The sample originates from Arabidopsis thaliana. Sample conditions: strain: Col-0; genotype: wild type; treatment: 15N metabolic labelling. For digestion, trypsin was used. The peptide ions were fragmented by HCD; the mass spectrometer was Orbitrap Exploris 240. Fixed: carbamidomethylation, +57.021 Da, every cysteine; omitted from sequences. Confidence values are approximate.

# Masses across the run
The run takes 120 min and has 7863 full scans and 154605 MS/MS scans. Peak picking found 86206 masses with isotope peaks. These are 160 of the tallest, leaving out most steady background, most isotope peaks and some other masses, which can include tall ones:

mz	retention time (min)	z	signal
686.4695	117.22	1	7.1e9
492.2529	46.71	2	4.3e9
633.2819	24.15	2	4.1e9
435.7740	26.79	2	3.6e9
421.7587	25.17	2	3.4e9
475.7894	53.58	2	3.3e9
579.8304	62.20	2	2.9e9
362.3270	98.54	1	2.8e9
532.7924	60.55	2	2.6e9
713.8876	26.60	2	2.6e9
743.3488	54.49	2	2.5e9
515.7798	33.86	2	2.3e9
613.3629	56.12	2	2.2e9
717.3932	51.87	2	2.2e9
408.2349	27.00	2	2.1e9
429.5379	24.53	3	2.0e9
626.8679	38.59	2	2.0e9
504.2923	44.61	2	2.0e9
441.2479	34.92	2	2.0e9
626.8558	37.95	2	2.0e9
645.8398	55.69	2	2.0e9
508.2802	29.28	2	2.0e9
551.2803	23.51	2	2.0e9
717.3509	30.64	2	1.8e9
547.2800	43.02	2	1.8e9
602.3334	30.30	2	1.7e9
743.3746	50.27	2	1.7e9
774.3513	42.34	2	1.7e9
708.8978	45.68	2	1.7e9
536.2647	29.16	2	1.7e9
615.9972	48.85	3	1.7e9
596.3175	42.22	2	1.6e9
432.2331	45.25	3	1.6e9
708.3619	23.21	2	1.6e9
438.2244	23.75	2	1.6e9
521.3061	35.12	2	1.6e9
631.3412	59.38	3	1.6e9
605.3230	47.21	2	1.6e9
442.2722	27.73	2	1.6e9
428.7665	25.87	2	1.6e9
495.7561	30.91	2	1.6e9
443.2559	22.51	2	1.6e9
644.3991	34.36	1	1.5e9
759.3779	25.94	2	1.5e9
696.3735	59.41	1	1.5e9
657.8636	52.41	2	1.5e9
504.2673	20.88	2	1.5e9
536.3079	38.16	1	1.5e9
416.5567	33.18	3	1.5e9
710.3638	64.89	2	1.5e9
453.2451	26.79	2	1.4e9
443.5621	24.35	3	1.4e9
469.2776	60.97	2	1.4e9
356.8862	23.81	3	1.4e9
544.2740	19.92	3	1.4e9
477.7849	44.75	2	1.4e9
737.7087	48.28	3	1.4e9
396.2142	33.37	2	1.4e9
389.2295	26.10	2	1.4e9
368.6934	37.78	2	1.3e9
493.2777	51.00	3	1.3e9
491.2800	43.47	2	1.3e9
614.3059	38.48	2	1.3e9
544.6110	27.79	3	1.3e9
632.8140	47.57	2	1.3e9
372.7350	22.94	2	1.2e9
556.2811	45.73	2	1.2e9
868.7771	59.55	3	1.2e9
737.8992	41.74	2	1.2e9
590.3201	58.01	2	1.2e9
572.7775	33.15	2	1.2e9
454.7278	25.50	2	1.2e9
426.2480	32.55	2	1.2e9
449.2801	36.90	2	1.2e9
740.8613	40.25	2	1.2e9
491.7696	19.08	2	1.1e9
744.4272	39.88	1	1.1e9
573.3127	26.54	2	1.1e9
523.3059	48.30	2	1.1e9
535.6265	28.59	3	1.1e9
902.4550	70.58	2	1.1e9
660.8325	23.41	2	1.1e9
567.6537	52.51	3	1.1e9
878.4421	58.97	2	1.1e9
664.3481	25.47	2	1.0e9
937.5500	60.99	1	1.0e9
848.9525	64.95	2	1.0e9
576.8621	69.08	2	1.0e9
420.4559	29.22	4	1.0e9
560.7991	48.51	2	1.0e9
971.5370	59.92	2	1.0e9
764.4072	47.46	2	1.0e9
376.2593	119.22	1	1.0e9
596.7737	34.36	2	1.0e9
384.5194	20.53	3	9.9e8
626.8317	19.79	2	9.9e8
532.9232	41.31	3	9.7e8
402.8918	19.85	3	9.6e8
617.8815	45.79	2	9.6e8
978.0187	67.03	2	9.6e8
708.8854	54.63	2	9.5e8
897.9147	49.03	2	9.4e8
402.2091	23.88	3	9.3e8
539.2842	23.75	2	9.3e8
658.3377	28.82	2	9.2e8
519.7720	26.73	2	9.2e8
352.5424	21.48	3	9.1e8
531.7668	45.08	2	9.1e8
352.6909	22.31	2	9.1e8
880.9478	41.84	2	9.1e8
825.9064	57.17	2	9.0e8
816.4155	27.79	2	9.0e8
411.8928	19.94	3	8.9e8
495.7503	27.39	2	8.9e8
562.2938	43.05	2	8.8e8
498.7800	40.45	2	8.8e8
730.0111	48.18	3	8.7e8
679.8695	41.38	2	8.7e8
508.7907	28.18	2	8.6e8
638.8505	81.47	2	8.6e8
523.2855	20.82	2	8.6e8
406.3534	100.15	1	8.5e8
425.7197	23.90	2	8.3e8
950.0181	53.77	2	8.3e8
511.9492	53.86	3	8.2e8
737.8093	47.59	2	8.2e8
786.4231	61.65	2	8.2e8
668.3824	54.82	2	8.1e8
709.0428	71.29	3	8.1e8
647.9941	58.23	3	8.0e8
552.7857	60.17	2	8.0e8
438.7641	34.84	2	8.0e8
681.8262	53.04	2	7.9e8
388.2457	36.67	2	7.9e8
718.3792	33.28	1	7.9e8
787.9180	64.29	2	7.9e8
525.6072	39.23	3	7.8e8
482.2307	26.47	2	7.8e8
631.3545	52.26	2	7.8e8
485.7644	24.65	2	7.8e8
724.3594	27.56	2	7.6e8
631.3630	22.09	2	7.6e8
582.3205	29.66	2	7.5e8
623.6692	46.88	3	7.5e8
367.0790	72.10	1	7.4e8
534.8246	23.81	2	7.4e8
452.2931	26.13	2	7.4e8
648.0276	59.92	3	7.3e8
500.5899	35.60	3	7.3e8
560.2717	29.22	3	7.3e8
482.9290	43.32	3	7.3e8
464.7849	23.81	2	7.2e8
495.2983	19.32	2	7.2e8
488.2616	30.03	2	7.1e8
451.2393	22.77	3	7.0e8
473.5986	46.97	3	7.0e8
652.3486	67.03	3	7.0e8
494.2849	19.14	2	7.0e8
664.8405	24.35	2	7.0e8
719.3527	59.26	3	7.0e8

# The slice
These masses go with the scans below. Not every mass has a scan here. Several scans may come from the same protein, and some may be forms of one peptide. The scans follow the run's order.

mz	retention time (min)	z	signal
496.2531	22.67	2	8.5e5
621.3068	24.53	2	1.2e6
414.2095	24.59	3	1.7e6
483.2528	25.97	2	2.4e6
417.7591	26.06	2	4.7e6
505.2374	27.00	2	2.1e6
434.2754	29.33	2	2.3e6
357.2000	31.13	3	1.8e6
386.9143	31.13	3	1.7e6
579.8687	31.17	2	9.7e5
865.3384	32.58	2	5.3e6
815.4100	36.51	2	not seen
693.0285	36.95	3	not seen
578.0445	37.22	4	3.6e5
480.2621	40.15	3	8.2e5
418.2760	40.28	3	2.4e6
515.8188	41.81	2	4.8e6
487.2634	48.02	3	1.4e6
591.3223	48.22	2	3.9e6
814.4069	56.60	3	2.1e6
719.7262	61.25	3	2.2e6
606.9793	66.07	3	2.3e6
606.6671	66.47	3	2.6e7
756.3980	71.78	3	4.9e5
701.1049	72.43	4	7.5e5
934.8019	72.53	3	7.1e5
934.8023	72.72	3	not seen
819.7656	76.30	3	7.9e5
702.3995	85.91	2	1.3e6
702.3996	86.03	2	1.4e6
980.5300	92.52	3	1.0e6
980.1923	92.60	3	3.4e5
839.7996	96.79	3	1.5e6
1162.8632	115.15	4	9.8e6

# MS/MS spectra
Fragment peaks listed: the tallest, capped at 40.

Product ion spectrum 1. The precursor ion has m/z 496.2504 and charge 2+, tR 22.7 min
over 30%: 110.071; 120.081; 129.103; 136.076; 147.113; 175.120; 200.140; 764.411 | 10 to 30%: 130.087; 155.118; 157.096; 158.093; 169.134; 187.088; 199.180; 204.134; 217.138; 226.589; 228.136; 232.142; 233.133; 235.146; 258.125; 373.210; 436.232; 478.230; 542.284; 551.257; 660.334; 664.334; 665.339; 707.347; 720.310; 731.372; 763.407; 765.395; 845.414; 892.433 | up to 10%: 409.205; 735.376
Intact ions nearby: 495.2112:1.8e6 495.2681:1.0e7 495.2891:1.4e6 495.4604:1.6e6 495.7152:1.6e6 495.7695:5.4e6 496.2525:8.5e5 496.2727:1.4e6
Putative IDs:
#1 VGQGVN(+0.98)GFGR (confidence 99%)
Fragment ions:
imm. F	120.081
a(2)	129.103
b(2)	157.096
y(1)-NH3	158.093
y(1)	175.120
y(2)	232.142
y(4)	436.232
y(5)	551.257
y(7)	707.347
y(9)	892.433

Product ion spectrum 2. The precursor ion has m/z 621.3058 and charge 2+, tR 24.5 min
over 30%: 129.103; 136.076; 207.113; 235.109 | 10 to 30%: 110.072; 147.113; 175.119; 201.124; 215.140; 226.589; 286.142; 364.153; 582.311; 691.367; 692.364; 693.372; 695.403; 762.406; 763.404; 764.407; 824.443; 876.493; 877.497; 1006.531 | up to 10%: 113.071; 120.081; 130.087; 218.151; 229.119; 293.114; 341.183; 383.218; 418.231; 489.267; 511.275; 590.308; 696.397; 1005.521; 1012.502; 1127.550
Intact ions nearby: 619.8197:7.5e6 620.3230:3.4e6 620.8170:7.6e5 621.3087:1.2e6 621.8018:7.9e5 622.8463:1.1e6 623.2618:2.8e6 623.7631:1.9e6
Putative IDs:
#1 LDGMELAQHAR via the M+1 peak (confidence 90%)
Fragment ions:
imm. H	110.072
y(1)	175.119
a(2)	201.124
b(2)	229.119
b(3)	286.142
y(3)	383.218
y(4)	511.275
y(5)	582.311
y(6)	695.403
y(7)	824.443
y(9)	1012.502

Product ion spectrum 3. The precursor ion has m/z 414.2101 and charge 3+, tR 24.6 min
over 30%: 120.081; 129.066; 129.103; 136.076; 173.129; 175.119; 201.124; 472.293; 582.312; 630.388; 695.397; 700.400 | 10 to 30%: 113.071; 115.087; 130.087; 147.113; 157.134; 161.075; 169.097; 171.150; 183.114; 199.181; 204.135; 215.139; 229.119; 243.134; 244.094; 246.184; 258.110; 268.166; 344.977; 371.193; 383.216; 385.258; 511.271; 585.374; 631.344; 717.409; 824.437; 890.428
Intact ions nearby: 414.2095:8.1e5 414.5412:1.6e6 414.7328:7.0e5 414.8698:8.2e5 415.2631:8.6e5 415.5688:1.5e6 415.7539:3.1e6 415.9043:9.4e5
Putative IDs:
#1 LDGMELAQHAR (confidence 99%)
Fragment ions:
y(1)	175.119
a(2)	201.124
b(2)	229.119
y(3)	383.216
y(4)	511.271
y(5)	582.312
y(6)	695.397
y(7)	824.437

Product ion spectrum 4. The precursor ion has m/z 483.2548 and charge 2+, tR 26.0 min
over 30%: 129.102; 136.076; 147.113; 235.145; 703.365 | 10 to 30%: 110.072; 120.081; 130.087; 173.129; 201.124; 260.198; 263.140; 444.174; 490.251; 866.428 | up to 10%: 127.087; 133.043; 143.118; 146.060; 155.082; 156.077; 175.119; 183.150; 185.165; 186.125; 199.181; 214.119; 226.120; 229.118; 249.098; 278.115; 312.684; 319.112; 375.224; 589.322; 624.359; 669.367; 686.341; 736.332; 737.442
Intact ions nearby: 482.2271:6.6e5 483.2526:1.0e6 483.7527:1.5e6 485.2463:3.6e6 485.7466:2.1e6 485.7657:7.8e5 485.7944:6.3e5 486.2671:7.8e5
Putative IDs:
#1 VYNVDDLK (confidence 99%)
Fragment ions:
y(1)-H2O	129.102
y(1)-NH3	130.087
imm. Y	136.076
y(1)	147.113
internal-NV-CO	186.125
internal-DL-CO	201.124
internal-NV	214.119
internal-DL	229.118
a(2)	235.145
y(2)	260.198
b(2)	263.140
internal-YN	278.115
y(3)	375.224
internal-NVDD	444.174
y(4)	490.251
y(5)	589.322
y(6)-NH3	686.341
y(6)	703.365
y(7)	866.428

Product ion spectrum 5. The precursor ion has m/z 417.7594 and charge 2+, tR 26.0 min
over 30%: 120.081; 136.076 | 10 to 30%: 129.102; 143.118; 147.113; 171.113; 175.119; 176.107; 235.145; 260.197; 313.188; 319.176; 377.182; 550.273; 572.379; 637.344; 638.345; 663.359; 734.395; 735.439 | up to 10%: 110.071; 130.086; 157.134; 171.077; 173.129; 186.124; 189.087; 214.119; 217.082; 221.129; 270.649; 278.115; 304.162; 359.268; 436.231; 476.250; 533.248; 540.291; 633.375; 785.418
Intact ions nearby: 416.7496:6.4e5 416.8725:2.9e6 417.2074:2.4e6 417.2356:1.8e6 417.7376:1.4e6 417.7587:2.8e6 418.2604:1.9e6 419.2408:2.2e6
Putative IDs:
#1 VYNVVLK (confidence 99%)
Fragment ions:
y(1)-H2O	129.102
y(1)-NH3	130.086
imm. Y	136.076
y(1)	147.113
a(2)	235.145
y(2)	260.197
internal-NVV	313.188
y(3)	359.268
b(3)	377.182
b(4)	476.250
y(5)	572.379
y(6)	735.439

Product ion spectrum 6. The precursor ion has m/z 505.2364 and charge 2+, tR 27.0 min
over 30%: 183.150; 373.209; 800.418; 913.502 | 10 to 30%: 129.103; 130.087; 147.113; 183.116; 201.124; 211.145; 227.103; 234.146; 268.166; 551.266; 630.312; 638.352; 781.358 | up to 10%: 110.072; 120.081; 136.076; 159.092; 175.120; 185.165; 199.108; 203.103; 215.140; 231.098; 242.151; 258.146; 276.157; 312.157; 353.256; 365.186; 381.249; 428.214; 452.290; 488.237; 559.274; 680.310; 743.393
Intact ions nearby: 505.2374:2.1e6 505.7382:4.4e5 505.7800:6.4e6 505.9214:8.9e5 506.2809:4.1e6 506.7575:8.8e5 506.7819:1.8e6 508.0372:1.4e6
Putative IDs:
#1 EVTEWMSK (confidence 99%)
Fragment ions:
y(1)-H2O	129.103
y(1)-NH3	130.087
y(1)	147.113
imm. W	159.092
a(2)	201.124
y(2)	234.146
b(3)-H2O	312.157
y(3)	365.186
y(4)	551.266
y(5)	680.310
y(6)	781.358

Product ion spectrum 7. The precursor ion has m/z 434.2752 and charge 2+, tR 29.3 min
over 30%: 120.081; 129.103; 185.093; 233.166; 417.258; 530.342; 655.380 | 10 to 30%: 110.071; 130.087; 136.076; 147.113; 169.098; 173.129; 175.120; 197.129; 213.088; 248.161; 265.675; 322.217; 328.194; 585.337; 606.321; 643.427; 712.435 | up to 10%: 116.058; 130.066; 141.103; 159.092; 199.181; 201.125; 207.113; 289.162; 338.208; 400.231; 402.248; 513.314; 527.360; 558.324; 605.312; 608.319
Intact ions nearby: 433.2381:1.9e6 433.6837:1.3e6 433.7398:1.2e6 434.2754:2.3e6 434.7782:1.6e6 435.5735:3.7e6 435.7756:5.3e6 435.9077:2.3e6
Putative IDs:
#1 (-17.03)-QLLLNRK (confidence 80%)
#2 anything else (confidence 20%)
Fragment ions:
y(1)-H2O	129.103
y(1)-NH3	130.087
y(1)	147.113
a(2)	197.129
b(2)-H2O	207.113
y(4)++	265.675
y(5)++	322.217
b(3)	338.208
y(3)-NH3	400.231
y(3)	417.258
y(4)-NH3	513.314
y(4)	530.342
y(5)	643.427

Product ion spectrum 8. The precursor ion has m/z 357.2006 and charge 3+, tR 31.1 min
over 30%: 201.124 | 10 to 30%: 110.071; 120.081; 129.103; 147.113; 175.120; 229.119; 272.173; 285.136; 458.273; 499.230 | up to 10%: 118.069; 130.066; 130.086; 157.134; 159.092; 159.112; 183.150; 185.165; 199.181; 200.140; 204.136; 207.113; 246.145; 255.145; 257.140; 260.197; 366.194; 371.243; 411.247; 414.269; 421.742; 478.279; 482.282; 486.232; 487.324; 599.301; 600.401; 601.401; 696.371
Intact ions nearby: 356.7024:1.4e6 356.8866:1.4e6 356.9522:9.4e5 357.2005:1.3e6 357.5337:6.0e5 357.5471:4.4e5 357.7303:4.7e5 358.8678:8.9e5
Putative IDs:
#1 HFVDISVPR (confidence 99%)
Fragment ions:
imm. H	110.071
imm. F	120.081
y(1)	175.120
y(2)-NH3	255.145
a(2)	257.140
y(2)	272.173
b(2)	285.136
b(3)-H2O	366.194
y(3)	371.243
y(4)	458.273
b(4)	499.230

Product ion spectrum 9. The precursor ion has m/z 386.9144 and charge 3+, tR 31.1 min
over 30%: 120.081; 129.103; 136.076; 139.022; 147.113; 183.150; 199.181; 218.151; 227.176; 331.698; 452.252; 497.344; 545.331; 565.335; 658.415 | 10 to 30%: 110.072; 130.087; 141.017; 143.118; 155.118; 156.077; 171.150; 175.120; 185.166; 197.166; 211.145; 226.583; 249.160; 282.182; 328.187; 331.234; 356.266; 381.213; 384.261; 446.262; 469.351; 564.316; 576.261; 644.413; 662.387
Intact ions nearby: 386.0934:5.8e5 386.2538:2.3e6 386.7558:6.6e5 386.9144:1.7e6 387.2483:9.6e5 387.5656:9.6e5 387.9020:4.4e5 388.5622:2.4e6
Putative IDs:
#1 KIAALPLAYAK (confidence 99%)
Fragment ions:
y(1)-H2O	129.103
y(1)-NH3	130.087
imm. Y	136.076
y(1)	147.113
y(2)	218.151
internal-ALP	282.182
y(6)++	331.698
a(4)	356.266
y(3)	381.213
b(4)	384.261
y(4)	452.252
a(5)	469.351
b(5)	497.344
y(5)	565.335
y(6)	662.387

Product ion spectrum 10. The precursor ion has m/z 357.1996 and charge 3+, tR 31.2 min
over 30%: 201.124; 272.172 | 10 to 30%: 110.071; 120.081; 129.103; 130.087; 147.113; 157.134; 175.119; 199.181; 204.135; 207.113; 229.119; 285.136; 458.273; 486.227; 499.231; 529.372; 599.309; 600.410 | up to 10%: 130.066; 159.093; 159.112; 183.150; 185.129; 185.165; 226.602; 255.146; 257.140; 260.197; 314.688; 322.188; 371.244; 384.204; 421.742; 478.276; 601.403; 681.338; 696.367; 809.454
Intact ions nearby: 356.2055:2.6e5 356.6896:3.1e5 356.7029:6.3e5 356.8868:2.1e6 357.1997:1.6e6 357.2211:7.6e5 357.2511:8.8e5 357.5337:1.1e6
Same precursor as scan 8 and at about the same time. Recurring here: that scan's b(2), b(4), y(1), y(2), y(3) and y(4).
Putative IDs:
#1 HFVDISVPR (confidence 99%)
Fragment ions:
imm. H	110.071
imm. F	120.081
y(1)	175.119
y(2)-NH3	255.146
a(2)	257.140
y(2)	272.172
b(2)	285.136
y(3)	371.244
b(3)	384.204
y(4)	458.273
b(4)	499.231
b(6)-H2O	681.338

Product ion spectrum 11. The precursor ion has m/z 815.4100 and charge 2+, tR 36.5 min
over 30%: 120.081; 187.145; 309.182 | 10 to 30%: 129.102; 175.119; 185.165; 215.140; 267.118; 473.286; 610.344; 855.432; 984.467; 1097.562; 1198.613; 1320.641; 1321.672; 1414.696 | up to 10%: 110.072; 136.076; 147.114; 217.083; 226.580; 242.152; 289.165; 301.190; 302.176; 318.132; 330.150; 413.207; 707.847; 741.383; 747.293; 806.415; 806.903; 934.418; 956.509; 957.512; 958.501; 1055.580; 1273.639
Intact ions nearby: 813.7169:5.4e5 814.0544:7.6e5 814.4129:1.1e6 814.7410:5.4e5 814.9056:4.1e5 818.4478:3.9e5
Putative IDs:
#1 TLSETLENMHALNR via the M+1 peak (confidence 99%)
Fragment ions:
imm. H	110.072
y(1)	175.119
a(2)	187.145
b(2)	215.140
internal-SE	217.083
y(2)	289.165
b(3)	302.176
internal-SET	318.132
b(4)-H2O	413.207
y(4)	473.286
y(5)	610.344
y(12)++	707.847
y(6)	741.383
p-NH3++	806.415
y(7)	855.432
y(8)	984.467
y(9)	1097.562
y(10)	1198.613
y(12)	1414.696

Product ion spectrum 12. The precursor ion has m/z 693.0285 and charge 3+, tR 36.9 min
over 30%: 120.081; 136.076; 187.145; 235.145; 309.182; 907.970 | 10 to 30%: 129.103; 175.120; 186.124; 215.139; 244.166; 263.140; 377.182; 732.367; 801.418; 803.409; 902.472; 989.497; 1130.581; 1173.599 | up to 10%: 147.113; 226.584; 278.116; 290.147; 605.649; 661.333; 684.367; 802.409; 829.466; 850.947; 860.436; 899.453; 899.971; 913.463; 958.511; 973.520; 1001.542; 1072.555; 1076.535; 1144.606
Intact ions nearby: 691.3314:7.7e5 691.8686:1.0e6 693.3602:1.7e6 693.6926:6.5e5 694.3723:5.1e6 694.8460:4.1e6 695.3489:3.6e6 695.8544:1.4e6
Putative IDs:
#1 VYNVDDLKEVVAANKEDR (confidence 99%)
Fragment ions:
imm. Y	136.076
y(1)	175.120
a(2)	235.145
b(2)	263.140
internal-YN	278.116
y(2)	290.147
b(3)	377.182
y(16)+++	605.649
y(5)	661.333
y(6)	732.367
y(14)++	801.418
y(7)	803.409
y(15)++	850.947
y(16)-NH3++	899.453
y(8)	902.472
y(16)++	907.970
y(17)++	989.497
y(9)	1001.542
b(9)	1076.535
y(10)	1130.581

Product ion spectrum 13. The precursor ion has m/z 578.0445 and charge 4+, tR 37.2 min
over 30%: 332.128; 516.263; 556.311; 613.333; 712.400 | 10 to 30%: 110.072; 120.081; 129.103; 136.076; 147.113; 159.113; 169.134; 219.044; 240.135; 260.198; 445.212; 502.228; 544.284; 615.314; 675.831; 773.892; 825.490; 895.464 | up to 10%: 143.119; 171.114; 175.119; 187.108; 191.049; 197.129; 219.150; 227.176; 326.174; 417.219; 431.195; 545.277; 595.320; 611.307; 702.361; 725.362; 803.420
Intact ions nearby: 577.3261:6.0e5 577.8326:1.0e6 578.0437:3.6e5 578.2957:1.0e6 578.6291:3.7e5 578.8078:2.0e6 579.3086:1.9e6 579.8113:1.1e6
Putative IDs:
#1 RTDELVDGPNASHITPMALDR via the M+1 peak (confidence 75%)
#2 anything else (confidence 25%)
Fragment ions:
imm. H	110.072
y(1)	175.119
b(4)	502.228
b(5)	615.314
y(6)	702.361
y(7)	803.420
y(17)-NH3++	895.464

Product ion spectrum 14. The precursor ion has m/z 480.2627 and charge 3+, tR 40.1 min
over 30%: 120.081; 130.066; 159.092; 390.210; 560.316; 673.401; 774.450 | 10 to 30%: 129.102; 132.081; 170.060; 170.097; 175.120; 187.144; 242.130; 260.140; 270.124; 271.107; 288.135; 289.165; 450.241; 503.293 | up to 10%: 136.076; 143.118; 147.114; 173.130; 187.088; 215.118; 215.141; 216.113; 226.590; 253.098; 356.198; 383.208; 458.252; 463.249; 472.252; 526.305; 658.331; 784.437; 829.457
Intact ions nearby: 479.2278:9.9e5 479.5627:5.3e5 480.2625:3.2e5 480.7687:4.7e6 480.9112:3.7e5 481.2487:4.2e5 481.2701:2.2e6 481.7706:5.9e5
Putative IDs:
#1 EKLAIPEAEWPR (confidence 90%)
Fragment ions:
imm. W	159.092
y(1)	175.120
y(3)	458.252
y(5)	658.331
Apparently also in the isolation window: WTLGLTGGR (2+), giving b(2) 288.135, y(4) 390.210, y(5) 503.293, y(6) 560.316, y(7) 673.401, y(8) 774.450

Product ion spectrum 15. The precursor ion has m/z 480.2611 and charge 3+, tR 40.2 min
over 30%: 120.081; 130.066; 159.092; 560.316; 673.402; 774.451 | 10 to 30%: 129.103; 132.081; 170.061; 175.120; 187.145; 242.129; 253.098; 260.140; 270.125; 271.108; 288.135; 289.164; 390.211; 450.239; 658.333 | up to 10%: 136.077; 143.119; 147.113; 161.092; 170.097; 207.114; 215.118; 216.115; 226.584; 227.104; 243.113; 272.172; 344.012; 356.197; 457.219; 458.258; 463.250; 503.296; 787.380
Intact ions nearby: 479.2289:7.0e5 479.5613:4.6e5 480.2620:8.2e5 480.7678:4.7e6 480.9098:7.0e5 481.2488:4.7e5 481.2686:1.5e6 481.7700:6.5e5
The same precursor as scan 14 and at about the same time. The peaks in common include scan 14's y(1), y(3) and y(5).
Putative IDs:
#1 EKLAIPEAEWPR (confidence 90%)
Fragment ions:
imm. W	159.092
y(1)	175.120
y(2)	272.172
y(3)	458.258
y(5)	658.333
y(6)	787.380
Apparently also in the isolation window: WTLGLTGGR (2+), giving b(2) 288.135, y(3) 289.164, y(4) 390.211, y(5) 503.296, y(6) 560.316, y(7) 673.402, y(8) 774.451

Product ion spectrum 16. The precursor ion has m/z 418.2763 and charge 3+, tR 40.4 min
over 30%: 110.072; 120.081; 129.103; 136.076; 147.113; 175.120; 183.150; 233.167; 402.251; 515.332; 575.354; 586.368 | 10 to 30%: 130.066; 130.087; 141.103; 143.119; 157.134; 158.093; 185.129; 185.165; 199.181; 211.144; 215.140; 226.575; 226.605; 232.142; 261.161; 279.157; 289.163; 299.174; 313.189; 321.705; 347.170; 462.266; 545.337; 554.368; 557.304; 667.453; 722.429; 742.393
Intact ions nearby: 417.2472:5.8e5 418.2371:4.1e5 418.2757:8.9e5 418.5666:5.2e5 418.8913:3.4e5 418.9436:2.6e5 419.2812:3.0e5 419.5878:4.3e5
Putative IDs:
#1 KILAQIALLNR (confidence 99%)
Fragment ions:
y(1)-NH3	158.093
y(1)	175.120
y(2)	289.163
internal-LAQ	313.189
y(3)	402.251
y(4)	515.332
b(5)	554.368
y(5)	586.368
b(6)	667.453

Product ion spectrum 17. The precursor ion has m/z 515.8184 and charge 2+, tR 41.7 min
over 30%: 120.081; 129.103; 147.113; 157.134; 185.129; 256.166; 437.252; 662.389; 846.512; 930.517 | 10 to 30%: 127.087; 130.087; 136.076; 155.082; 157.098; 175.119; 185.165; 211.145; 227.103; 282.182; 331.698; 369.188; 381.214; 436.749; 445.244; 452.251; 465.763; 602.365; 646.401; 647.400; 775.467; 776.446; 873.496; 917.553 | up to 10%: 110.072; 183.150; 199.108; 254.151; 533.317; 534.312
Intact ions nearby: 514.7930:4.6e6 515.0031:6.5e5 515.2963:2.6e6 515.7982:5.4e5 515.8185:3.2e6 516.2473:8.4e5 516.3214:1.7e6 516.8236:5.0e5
Relative to scan 9, the neutral mass is about 128.10 Da lighter. Recurring here: that scan's y(1), y(3), y(4), y(6) and y(6)++. Shifted by that mass: scan 9's b(4) to 256.166 (b(3) here).
Putative IDs:
#1 IAALPLAYAK (confidence 99%)
Fragment ions:
y(1)-H2O	129.103
y(1)-NH3	130.087
imm. Y	136.076
y(1)	147.113
a(2)	157.134
internal-LP-CO	183.150
b(2)	185.129
internal-LP	211.145
b(3)	256.166
internal-ALP	282.182
y(6)++	331.698
y(3)	381.214
internal-PLAY	445.244
y(4)	452.251
y(6)	662.389
y(7)	775.467
y(8)	846.512
y(9)	917.553

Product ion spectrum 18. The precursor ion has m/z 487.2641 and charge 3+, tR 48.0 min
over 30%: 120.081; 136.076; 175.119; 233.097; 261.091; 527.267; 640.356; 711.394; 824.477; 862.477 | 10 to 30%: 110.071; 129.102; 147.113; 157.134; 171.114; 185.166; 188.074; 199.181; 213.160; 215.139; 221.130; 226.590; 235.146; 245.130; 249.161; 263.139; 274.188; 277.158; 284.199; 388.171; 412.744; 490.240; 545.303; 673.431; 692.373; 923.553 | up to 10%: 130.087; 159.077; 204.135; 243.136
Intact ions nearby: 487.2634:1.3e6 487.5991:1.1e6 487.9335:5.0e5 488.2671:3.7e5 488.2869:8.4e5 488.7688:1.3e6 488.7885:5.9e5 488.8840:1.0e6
Putative IDs:
#1 MEIYVLALSQHR (confidence 99%)
Fragment ions:
imm. H	110.071
imm. Y	136.076
y(1)	175.119
internal-VL-CO	185.166
internal-VL	213.160
internal-EI-CO	215.139
a(2)	233.097
internal-YV-CO	235.146
internal-EI	243.136
internal-IY-CO	249.161
b(2)	261.091
internal-YV	263.139
internal-IY	277.158
internal-VLA	284.199
y(7)++	412.744
y(4)	527.267
y(5)	640.356
y(6)	711.394
y(7)	824.477
y(8)	923.553

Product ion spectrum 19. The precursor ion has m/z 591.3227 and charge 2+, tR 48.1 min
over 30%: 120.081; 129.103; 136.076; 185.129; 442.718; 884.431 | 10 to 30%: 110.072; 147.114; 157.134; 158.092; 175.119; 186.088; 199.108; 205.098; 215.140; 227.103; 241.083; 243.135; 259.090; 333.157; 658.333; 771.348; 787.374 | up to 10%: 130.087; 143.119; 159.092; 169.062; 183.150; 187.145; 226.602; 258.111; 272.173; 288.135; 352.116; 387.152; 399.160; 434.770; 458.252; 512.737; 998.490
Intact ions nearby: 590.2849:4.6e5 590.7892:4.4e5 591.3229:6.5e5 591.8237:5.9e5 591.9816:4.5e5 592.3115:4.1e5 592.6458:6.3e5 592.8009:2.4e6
Compared with scan 15, the neutral mass is about 257.13 Da lighter. Shared peaks include that scan's y(1), y(2), y(3), y(5) and y(6).
Putative IDs:
#1 LAIPEAEWPR (confidence 99%)
Fragment ions:
a(2)	157.134
y(1)-NH3	158.092
imm. W	159.092
y(1)	175.119
b(2)	185.129
internal-PE-CO	199.108
internal-PE	227.103
y(2)	272.173
y(7)++	442.718
y(3)	458.252
y(5)	658.333
y(6)	787.374
y(7)	884.431

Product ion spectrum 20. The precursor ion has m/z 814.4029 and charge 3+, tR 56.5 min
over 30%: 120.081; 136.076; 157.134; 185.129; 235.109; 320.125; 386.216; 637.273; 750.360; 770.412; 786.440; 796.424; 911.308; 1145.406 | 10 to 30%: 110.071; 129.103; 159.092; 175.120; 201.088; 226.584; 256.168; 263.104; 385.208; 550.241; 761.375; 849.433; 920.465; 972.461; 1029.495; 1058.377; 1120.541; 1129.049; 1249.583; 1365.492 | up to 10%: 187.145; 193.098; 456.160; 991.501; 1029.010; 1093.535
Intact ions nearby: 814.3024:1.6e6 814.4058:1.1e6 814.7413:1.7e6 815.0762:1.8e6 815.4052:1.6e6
Putative IDs:
#1 AIAELCGLNHIEEAAVLSTCNR (confidence 99%)
Fragment ions:
imm. H	110.071
a(2)	157.134
y(1)	175.120
b(2)	185.129
b(3)	256.168
b(4)	385.208
y(4)	550.241
y(5)	637.273
y(6)	750.360
b(14)++	761.375
y(7)	849.433
y(8)	920.465
y(17)++	972.461
y(9)	991.501
y(18)++	1029.010
y(19)++	1093.535
y(10)	1120.541
y(20)++	1129.049
y(11)	1249.583

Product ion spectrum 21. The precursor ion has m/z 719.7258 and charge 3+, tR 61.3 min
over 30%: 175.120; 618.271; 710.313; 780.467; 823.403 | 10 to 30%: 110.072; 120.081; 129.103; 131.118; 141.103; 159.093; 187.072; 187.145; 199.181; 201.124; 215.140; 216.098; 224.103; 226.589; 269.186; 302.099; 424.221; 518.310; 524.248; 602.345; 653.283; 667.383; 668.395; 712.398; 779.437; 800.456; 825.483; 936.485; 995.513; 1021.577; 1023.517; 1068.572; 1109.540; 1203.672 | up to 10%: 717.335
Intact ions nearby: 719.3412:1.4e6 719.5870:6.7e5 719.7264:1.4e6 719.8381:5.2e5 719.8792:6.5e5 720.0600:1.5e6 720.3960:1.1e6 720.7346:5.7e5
Putative IDs:
#1 KPQDVVLPGSLSLLGEAYDR (confidence 99%)
Fragment ions:
y(1)	175.120
internal-GE	187.072
internal-SL	201.124
y(4)	524.248
b(12)-H2O++	602.345
y(5)	653.283
b(6)	667.383
y(6)	710.313
b(7)	780.467
y(7)	823.403
y(8)	936.485
b(10)	1021.577
y(9)	1023.517
b(12)-H2O	1203.672
Apparently also in the isolation window: AGSMDNGDGIAVGWLGHPVFR (3+), giving b(3) 216.098, y(4) 518.310, y(6) 712.398, y(7) 825.483

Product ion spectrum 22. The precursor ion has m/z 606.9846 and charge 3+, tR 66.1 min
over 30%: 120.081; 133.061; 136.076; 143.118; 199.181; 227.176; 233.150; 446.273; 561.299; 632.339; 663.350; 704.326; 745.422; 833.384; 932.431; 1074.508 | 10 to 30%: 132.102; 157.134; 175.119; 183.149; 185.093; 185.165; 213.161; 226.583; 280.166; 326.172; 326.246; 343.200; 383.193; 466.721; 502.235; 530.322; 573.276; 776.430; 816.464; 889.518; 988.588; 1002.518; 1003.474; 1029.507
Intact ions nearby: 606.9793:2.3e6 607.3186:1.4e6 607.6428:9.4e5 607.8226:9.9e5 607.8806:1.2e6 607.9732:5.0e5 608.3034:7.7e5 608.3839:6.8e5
Putative IDs:
#1 GRPFDMLDAALADTVAR (confidence 90%)
Fragment ions:
imm. F	120.081
y(1)	175.119
y(4)	446.273
b(8)++	466.721
b(9)++	502.235
y(5)	561.299
b(5)	573.276
y(6)	632.339
b(6)	704.326
y(7)	745.422
y(8)	816.464
b(8)	932.431
y(10)	1002.518
b(9)	1003.474
b(10)	1074.508
Apparently also in the isolation window: LLVLLPSFGQK (2+), giving b(2) 227.176, b(3) 326.246, y(6) 663.350, y(7) 776.430, y(8) 889.518, y(9) 988.588

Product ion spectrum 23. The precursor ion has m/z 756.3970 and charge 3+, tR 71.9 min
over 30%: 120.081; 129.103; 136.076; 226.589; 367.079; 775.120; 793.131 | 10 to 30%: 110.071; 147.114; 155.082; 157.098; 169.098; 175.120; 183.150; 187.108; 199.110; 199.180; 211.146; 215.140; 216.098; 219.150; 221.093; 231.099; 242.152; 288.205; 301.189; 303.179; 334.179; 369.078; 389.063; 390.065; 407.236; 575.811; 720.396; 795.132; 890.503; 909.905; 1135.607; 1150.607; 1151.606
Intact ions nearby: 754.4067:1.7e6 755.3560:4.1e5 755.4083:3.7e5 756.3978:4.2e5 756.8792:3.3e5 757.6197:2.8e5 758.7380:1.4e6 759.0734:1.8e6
Putative IDs:
#1 TETNIASGAVSVSSAAVELALM(+15.99)K via the M+2 peak (confidence 75%)
#2 TETN(+0.98)IASGAVSVSSAAVELALM(+15.99)K via the M+1 peak (confidence 5%)
#3 anything else (confidence 20%)
Deamidation and a 13C precursor both add about 1 Da.
Fragment ions under the best match:
y(1)-H2O	129.103
y(1)	147.114
b(2)	231.099
y(3)	407.236
y(6)	720.396
y(8)	890.503
y(11)	1135.607

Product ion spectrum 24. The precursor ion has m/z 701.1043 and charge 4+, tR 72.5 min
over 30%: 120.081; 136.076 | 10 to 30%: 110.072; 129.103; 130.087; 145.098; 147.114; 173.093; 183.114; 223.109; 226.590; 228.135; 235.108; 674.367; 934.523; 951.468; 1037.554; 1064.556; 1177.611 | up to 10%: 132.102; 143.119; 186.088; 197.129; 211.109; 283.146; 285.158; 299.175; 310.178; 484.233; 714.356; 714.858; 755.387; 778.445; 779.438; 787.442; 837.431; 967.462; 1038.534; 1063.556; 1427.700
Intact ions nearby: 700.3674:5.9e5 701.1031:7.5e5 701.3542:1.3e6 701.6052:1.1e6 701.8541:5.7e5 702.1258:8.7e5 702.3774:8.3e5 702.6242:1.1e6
Putative IDs:
#1 INAVIHEMGVFYSYNEFIHNLYK (confidence 99%)
Fragment ions:
imm. H	110.072
imm. F	120.081
y(1)-H2O	129.103
y(1)-NH3	130.087
imm. Y	136.076
y(1)	147.114
internal-NA	186.088
b(2)-NH3	211.109
b(2)	228.135
internal-NAV	285.158
b(3)	299.175
y(2)	310.178
y(5)	674.367
y(11)++	714.356
y(11)++ M+1	714.858
y(6)	787.442
y(7)	934.523
y(8)	1063.556
b(10)	1064.556
y(9)	1177.611
y(11)	1427.700

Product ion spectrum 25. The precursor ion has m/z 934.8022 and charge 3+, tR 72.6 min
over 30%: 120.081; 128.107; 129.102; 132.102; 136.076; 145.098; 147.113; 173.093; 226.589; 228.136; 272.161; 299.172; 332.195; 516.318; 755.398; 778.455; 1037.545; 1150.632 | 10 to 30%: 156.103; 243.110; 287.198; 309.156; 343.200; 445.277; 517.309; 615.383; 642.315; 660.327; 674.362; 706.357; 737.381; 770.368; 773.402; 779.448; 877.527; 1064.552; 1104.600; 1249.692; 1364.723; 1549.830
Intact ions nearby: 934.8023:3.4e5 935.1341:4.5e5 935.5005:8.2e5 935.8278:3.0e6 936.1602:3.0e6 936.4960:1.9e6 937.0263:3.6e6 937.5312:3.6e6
Putative IDs:
#1 INAVIHEMGVFYSYNEFIHNLYK via the M+1 peak (confidence 55%)
#2 anything else (confidence 45%)
Fragment ions:
imm. F	120.081
y(1)-H2O	129.102
imm. Y	136.076
y(1)	147.113
b(2)	228.136
b(3)	299.172
y(5)	674.362
b(10)	1064.552

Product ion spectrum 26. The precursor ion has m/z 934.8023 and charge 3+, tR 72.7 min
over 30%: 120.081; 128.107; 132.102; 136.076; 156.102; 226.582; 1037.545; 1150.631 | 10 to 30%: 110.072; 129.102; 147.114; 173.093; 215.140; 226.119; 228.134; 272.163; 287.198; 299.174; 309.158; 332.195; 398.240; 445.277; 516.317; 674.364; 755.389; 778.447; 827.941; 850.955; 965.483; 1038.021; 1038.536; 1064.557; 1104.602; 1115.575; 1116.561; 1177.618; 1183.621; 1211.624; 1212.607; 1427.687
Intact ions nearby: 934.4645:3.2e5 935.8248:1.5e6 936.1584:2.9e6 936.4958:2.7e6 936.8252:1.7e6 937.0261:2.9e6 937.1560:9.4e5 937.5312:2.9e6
Putative IDs:
#1 INAVIHEMGVFYSYNEFIHNLYK via the M+1 peak (confidence 90%)
Fragment ions:
imm. H	110.072
imm. F	120.081
y(1)-H2O	129.102
imm. Y	136.076
y(1)	147.114
b(2)	228.134
b(3)	299.174
b(4)	398.240
y(5)	674.364
b(9)	965.483
b(10)	1064.557
y(9)	1177.618
b(11)	1211.624
y(11)	1427.687

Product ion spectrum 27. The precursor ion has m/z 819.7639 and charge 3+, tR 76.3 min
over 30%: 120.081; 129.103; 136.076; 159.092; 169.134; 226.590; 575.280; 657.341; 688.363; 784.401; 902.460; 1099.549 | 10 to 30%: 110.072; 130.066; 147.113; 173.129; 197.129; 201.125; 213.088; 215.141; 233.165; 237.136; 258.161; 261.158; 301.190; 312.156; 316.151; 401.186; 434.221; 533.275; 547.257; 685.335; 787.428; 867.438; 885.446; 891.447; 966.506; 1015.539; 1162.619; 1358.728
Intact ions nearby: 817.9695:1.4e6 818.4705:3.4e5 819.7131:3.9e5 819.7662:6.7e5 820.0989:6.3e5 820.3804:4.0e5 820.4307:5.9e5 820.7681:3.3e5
Putative IDs:
#1 VHVDSFVTVDPVFLDVIGQENK (confidence 99%)
Fragment ions:
imm. H	110.072
imm. F	120.081
y(1)-H2O	129.103
y(1)	147.113
internal-PV-CO	169.134
internal-VT-CO	173.129
internal-PV	197.129
internal-VT	201.125
internal-DP	213.088
b(2)	237.136
y(2)	261.158
internal-VDP	312.156
internal-TVD	316.151
b(8)-H2O++	434.221
y(5)	575.280
a(6)	657.341
b(6)	685.335
y(6)	688.363
b(7)	784.401
y(7)	787.428
b(8)-H2O	867.438
b(8)	885.446
y(8)	902.460
b(9)-H2O	966.506
y(9)	1015.539
b(10)	1099.549
y(10)	1162.619
y(12)	1358.728

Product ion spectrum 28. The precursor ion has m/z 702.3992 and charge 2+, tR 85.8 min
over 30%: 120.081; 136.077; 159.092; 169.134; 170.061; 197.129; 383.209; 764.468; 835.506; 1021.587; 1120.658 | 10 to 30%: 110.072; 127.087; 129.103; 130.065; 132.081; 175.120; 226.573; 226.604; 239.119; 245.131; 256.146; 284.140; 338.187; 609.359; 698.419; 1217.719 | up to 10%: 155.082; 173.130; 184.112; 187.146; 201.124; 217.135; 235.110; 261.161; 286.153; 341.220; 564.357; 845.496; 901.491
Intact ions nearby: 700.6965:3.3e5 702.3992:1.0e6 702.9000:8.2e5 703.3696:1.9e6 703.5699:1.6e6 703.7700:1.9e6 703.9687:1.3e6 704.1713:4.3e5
Putative IDs:
#1 WPVWASLLLYR (confidence 99%)
Fragment ions:
imm. Y	136.077
imm. W	159.092
internal-PV-CO	169.134
internal-SL-CO	173.130
y(1)	175.120
internal-PV	197.129
internal-SL	201.124
a(2)	256.146
b(2)	284.140
y(2)	338.187
b(3)	383.209
y(4)	564.357
y(10)++	609.359
y(6)	764.468
y(7)	835.506
y(8)	1021.587
y(9)	1120.658
y(10)	1217.719

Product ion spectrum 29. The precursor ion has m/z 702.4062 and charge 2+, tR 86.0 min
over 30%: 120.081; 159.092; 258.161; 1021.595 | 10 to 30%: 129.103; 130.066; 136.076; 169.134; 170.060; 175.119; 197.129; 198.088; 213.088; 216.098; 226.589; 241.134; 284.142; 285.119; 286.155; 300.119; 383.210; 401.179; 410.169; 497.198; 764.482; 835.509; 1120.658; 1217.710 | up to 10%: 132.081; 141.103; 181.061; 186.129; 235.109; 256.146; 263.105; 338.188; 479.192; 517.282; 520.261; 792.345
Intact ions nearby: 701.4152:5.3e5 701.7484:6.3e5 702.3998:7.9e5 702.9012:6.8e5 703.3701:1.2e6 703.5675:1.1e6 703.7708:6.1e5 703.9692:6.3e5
Same precursor as scan 28 and at about the same time. The peaks in common include that scan's b(2), b(3), y(1), y(2), y(7), y(8), y(9) and y(10).
Putative IDs:
#1 WPVWASLLLYR (confidence 90%)
Fragment ions:
imm. Y	136.076
imm. W	159.092
y(1)	175.119
a(2)	256.146
b(2)	284.142
y(2)	338.188
b(3)	383.210
y(7)	835.509
y(8)	1021.595
y(9)	1120.658
y(10)	1217.710

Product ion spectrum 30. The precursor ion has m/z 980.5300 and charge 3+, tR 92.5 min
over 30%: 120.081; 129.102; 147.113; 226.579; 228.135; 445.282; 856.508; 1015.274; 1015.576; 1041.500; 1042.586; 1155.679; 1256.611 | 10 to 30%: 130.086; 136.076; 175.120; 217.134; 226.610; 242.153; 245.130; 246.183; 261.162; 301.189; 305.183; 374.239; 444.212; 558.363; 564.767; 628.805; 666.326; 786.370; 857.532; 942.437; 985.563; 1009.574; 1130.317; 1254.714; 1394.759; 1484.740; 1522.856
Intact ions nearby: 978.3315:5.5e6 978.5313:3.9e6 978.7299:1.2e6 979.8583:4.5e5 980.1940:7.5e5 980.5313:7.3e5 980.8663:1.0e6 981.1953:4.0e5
Putative IDs:
#1 DATQHIFEVSAGLDSLVLGEGQILAQVK via the M+1 peak (confidence 99%)
Fragment ions:
imm. F	120.081
y(1)-H2O	129.102
y(1)-NH3	130.086
y(1)	147.113
internal-QV	228.135
internal-QI	242.153
y(2)	246.183
internal-IF	261.162
y(3)	374.239
y(4)	445.282
y(5)	558.363
b(10)++	564.767
b(12)++	628.805
b(6)	666.326
b(15)++	786.370
y(8)	856.508
b(8)	942.437
y(9)	985.563
b(9)	1041.500
y(10)	1042.586
y(11)	1155.679
b(12)	1256.611

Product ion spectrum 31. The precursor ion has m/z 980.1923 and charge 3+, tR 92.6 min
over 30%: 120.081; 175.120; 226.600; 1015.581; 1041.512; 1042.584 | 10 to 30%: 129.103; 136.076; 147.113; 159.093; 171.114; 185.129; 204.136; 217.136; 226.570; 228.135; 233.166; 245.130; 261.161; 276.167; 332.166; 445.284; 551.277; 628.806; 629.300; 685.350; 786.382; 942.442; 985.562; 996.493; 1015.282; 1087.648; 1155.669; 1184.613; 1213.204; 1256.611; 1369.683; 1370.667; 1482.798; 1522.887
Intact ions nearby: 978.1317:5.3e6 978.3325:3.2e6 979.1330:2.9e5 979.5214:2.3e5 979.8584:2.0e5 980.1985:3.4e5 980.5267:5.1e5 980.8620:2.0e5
Putative IDs:
#1 DATQHIFEVSAGLDSLVLGEGQILAQVK (confidence 90%)
Fragment ions:
imm. F	120.081
y(1)-H2O	129.103
y(1)	147.113
internal-GL	171.114
internal-LA	185.129
internal-QV	228.135
internal-IF-CO	233.166
internal-IF	261.161
y(4)	445.284
b(12)++	628.806
b(13)++	685.350
b(15)++	786.382
b(8)	942.442
y(9)	985.562
b(9)	1041.512
y(10)	1042.584
y(11)	1155.669
b(12)	1256.611
b(13)	1369.683

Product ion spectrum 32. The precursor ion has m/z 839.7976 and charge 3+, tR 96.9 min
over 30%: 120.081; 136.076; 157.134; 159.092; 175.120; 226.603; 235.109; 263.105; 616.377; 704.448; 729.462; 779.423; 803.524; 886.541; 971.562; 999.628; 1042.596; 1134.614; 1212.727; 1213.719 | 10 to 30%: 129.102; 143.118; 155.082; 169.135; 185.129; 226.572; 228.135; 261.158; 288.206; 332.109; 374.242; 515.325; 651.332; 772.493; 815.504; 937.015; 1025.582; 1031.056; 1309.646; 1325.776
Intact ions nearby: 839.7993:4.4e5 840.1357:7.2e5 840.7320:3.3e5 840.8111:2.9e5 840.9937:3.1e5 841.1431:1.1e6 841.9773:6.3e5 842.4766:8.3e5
Putative IDs:
#1 ATTESVYNAALALGIANQLTNILR (confidence 90%)
Fragment ions:
imm. Y	136.076
b(2)-H2O	155.082
y(1)	175.120
y(2)	288.206
y(4)	515.325
y(5)	616.377
y(6)	729.462
y(8)	971.562
y(9)-NH3	1025.582
y(9)	1042.596
y(11)	1212.727
y(12)	1325.776

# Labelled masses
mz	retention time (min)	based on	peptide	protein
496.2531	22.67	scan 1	VGQGVN(+0.98)GFGR	HEMA1 (or a close relative)
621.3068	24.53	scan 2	LDGMELAQHAR via the M+1 peak	Water stress and hypersensitive response domain-containing protein (A0A384KR80)
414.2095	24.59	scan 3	LDGMELAQHAR	Water stress and hypersensitive response domain-containing protein (A0A384KR80)
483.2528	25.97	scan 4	VYNVDDLK	HEMA1 (or a close relative)
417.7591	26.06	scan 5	VYNVVLK	PSY1
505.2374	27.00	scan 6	EVTEWMSK	HEMA1 (or a close relative)
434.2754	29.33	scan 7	(-17.03)-QLLLNRK (uncertain)	rpl20, if the peptide is right
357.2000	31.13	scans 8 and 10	HFVDISVPR	HEMA1
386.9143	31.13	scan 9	KIAALPLAYAK	PSY1
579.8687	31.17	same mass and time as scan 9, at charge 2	KIAALPLAYAK	PSY1
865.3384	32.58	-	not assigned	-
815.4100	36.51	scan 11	TLSETLENMHALNR via the M+1 peak	HEMA1
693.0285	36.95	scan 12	VYNVDDLKEVVAANKEDR	HEMA1 (or a close relative)
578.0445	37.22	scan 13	RTDELVDGPNASHITPMALDR via the M+1 peak (uncertain)	PSY1, if the peptide is right
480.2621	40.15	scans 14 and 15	EKLAIPEAEWPR	HEMA1 (or a close relative)
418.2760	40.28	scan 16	KILAQIALLNR	rpl20
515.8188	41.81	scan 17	IAALPLAYAK	PSY1
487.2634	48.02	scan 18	MEIYVLALSQHR	HEMA1 (or a close relative)
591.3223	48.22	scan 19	LAIPEAEWPR	HEMA1 (or a close relative)
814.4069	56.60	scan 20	AIAELCGLNHIEEAAVLSTCNR	HEMA1 (or a close relative)
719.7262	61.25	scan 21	KPQDVVLPGSLSLLGEAYDR	PSY1
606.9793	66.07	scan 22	GRPFDMLDAALADTVAR	PSY1
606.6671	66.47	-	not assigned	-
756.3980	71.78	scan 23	TETNIASGAVSVSSAAVELALM(+15.99)K via the M+2 peak (uncertain)	HEMA1, if the peptide is right
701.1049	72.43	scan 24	INAVIHEMGVFYSYNEFIHNLYK	rpl20
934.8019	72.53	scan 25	INAVIHEMGVFYSYNEFIHNLYK via the M+1 peak (uncertain)	rpl20, if the peptide is right
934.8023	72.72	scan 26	INAVIHEMGVFYSYNEFIHNLYK via the M+1 peak	rpl20
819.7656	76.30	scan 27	VHVDSFVTVDPVFLDVIGQENK	Water stress and hypersensitive response domain-containing protein (A0A384KR80)
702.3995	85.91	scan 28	WPVWASLLLYR	PSY1
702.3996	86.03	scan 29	WPVWASLLLYR	PSY1
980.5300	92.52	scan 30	DATQHIFEVSAGLDSLVLGEGQILAQVK via the M+1 peak	HEMA1
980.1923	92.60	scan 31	DATQHIFEVSAGLDSLVLGEGQILAQVK	HEMA1
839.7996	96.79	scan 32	ATTESVYNAALALGIANQLTNILR	PSY1
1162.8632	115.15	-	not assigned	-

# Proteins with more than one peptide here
- Scans 1, 4, 6, 8, 10, 11, 12, 14, 15, 18, 19, 20, 30 and 31: 11 peptides of Glutamyl-tRNA reductase 1, chloroplastic (HEMA1, P42804). These scans cover residues 113-158, 162-169, 189-216, 221-230, 376-384, 398-415 and 508-521 of its 543 residues. 8 of the peptides could also come from a close relative. Scan 23 may belong here too.
- Scans 2, 3 and 27: 2 peptides of Water stress and hypersensitive response domain-containing protein (At3g44380, A0A384KR80). These scans cover residues 113-123 and 157-178 of its 186 residues.
- Scans 5, 9, 17, 21, 22, 28, 29 and 32: 7 peptides of Phytoene synthase 1, chloroplastic (PSY1, P37271). These scans cover residues 89-95, 115-134, 201-217, 274-297, 365-375 and 400-410 of its 422 residues. Scan 13 may belong here too.
- Scans 16, 24 and 26: 2 peptides of Large ribosomal subunit protein bL20c (rpl20, P56794). These scans cover residues 65-87 and 95-105 of its 117 residues. Scans 7 and 25 may belong here too.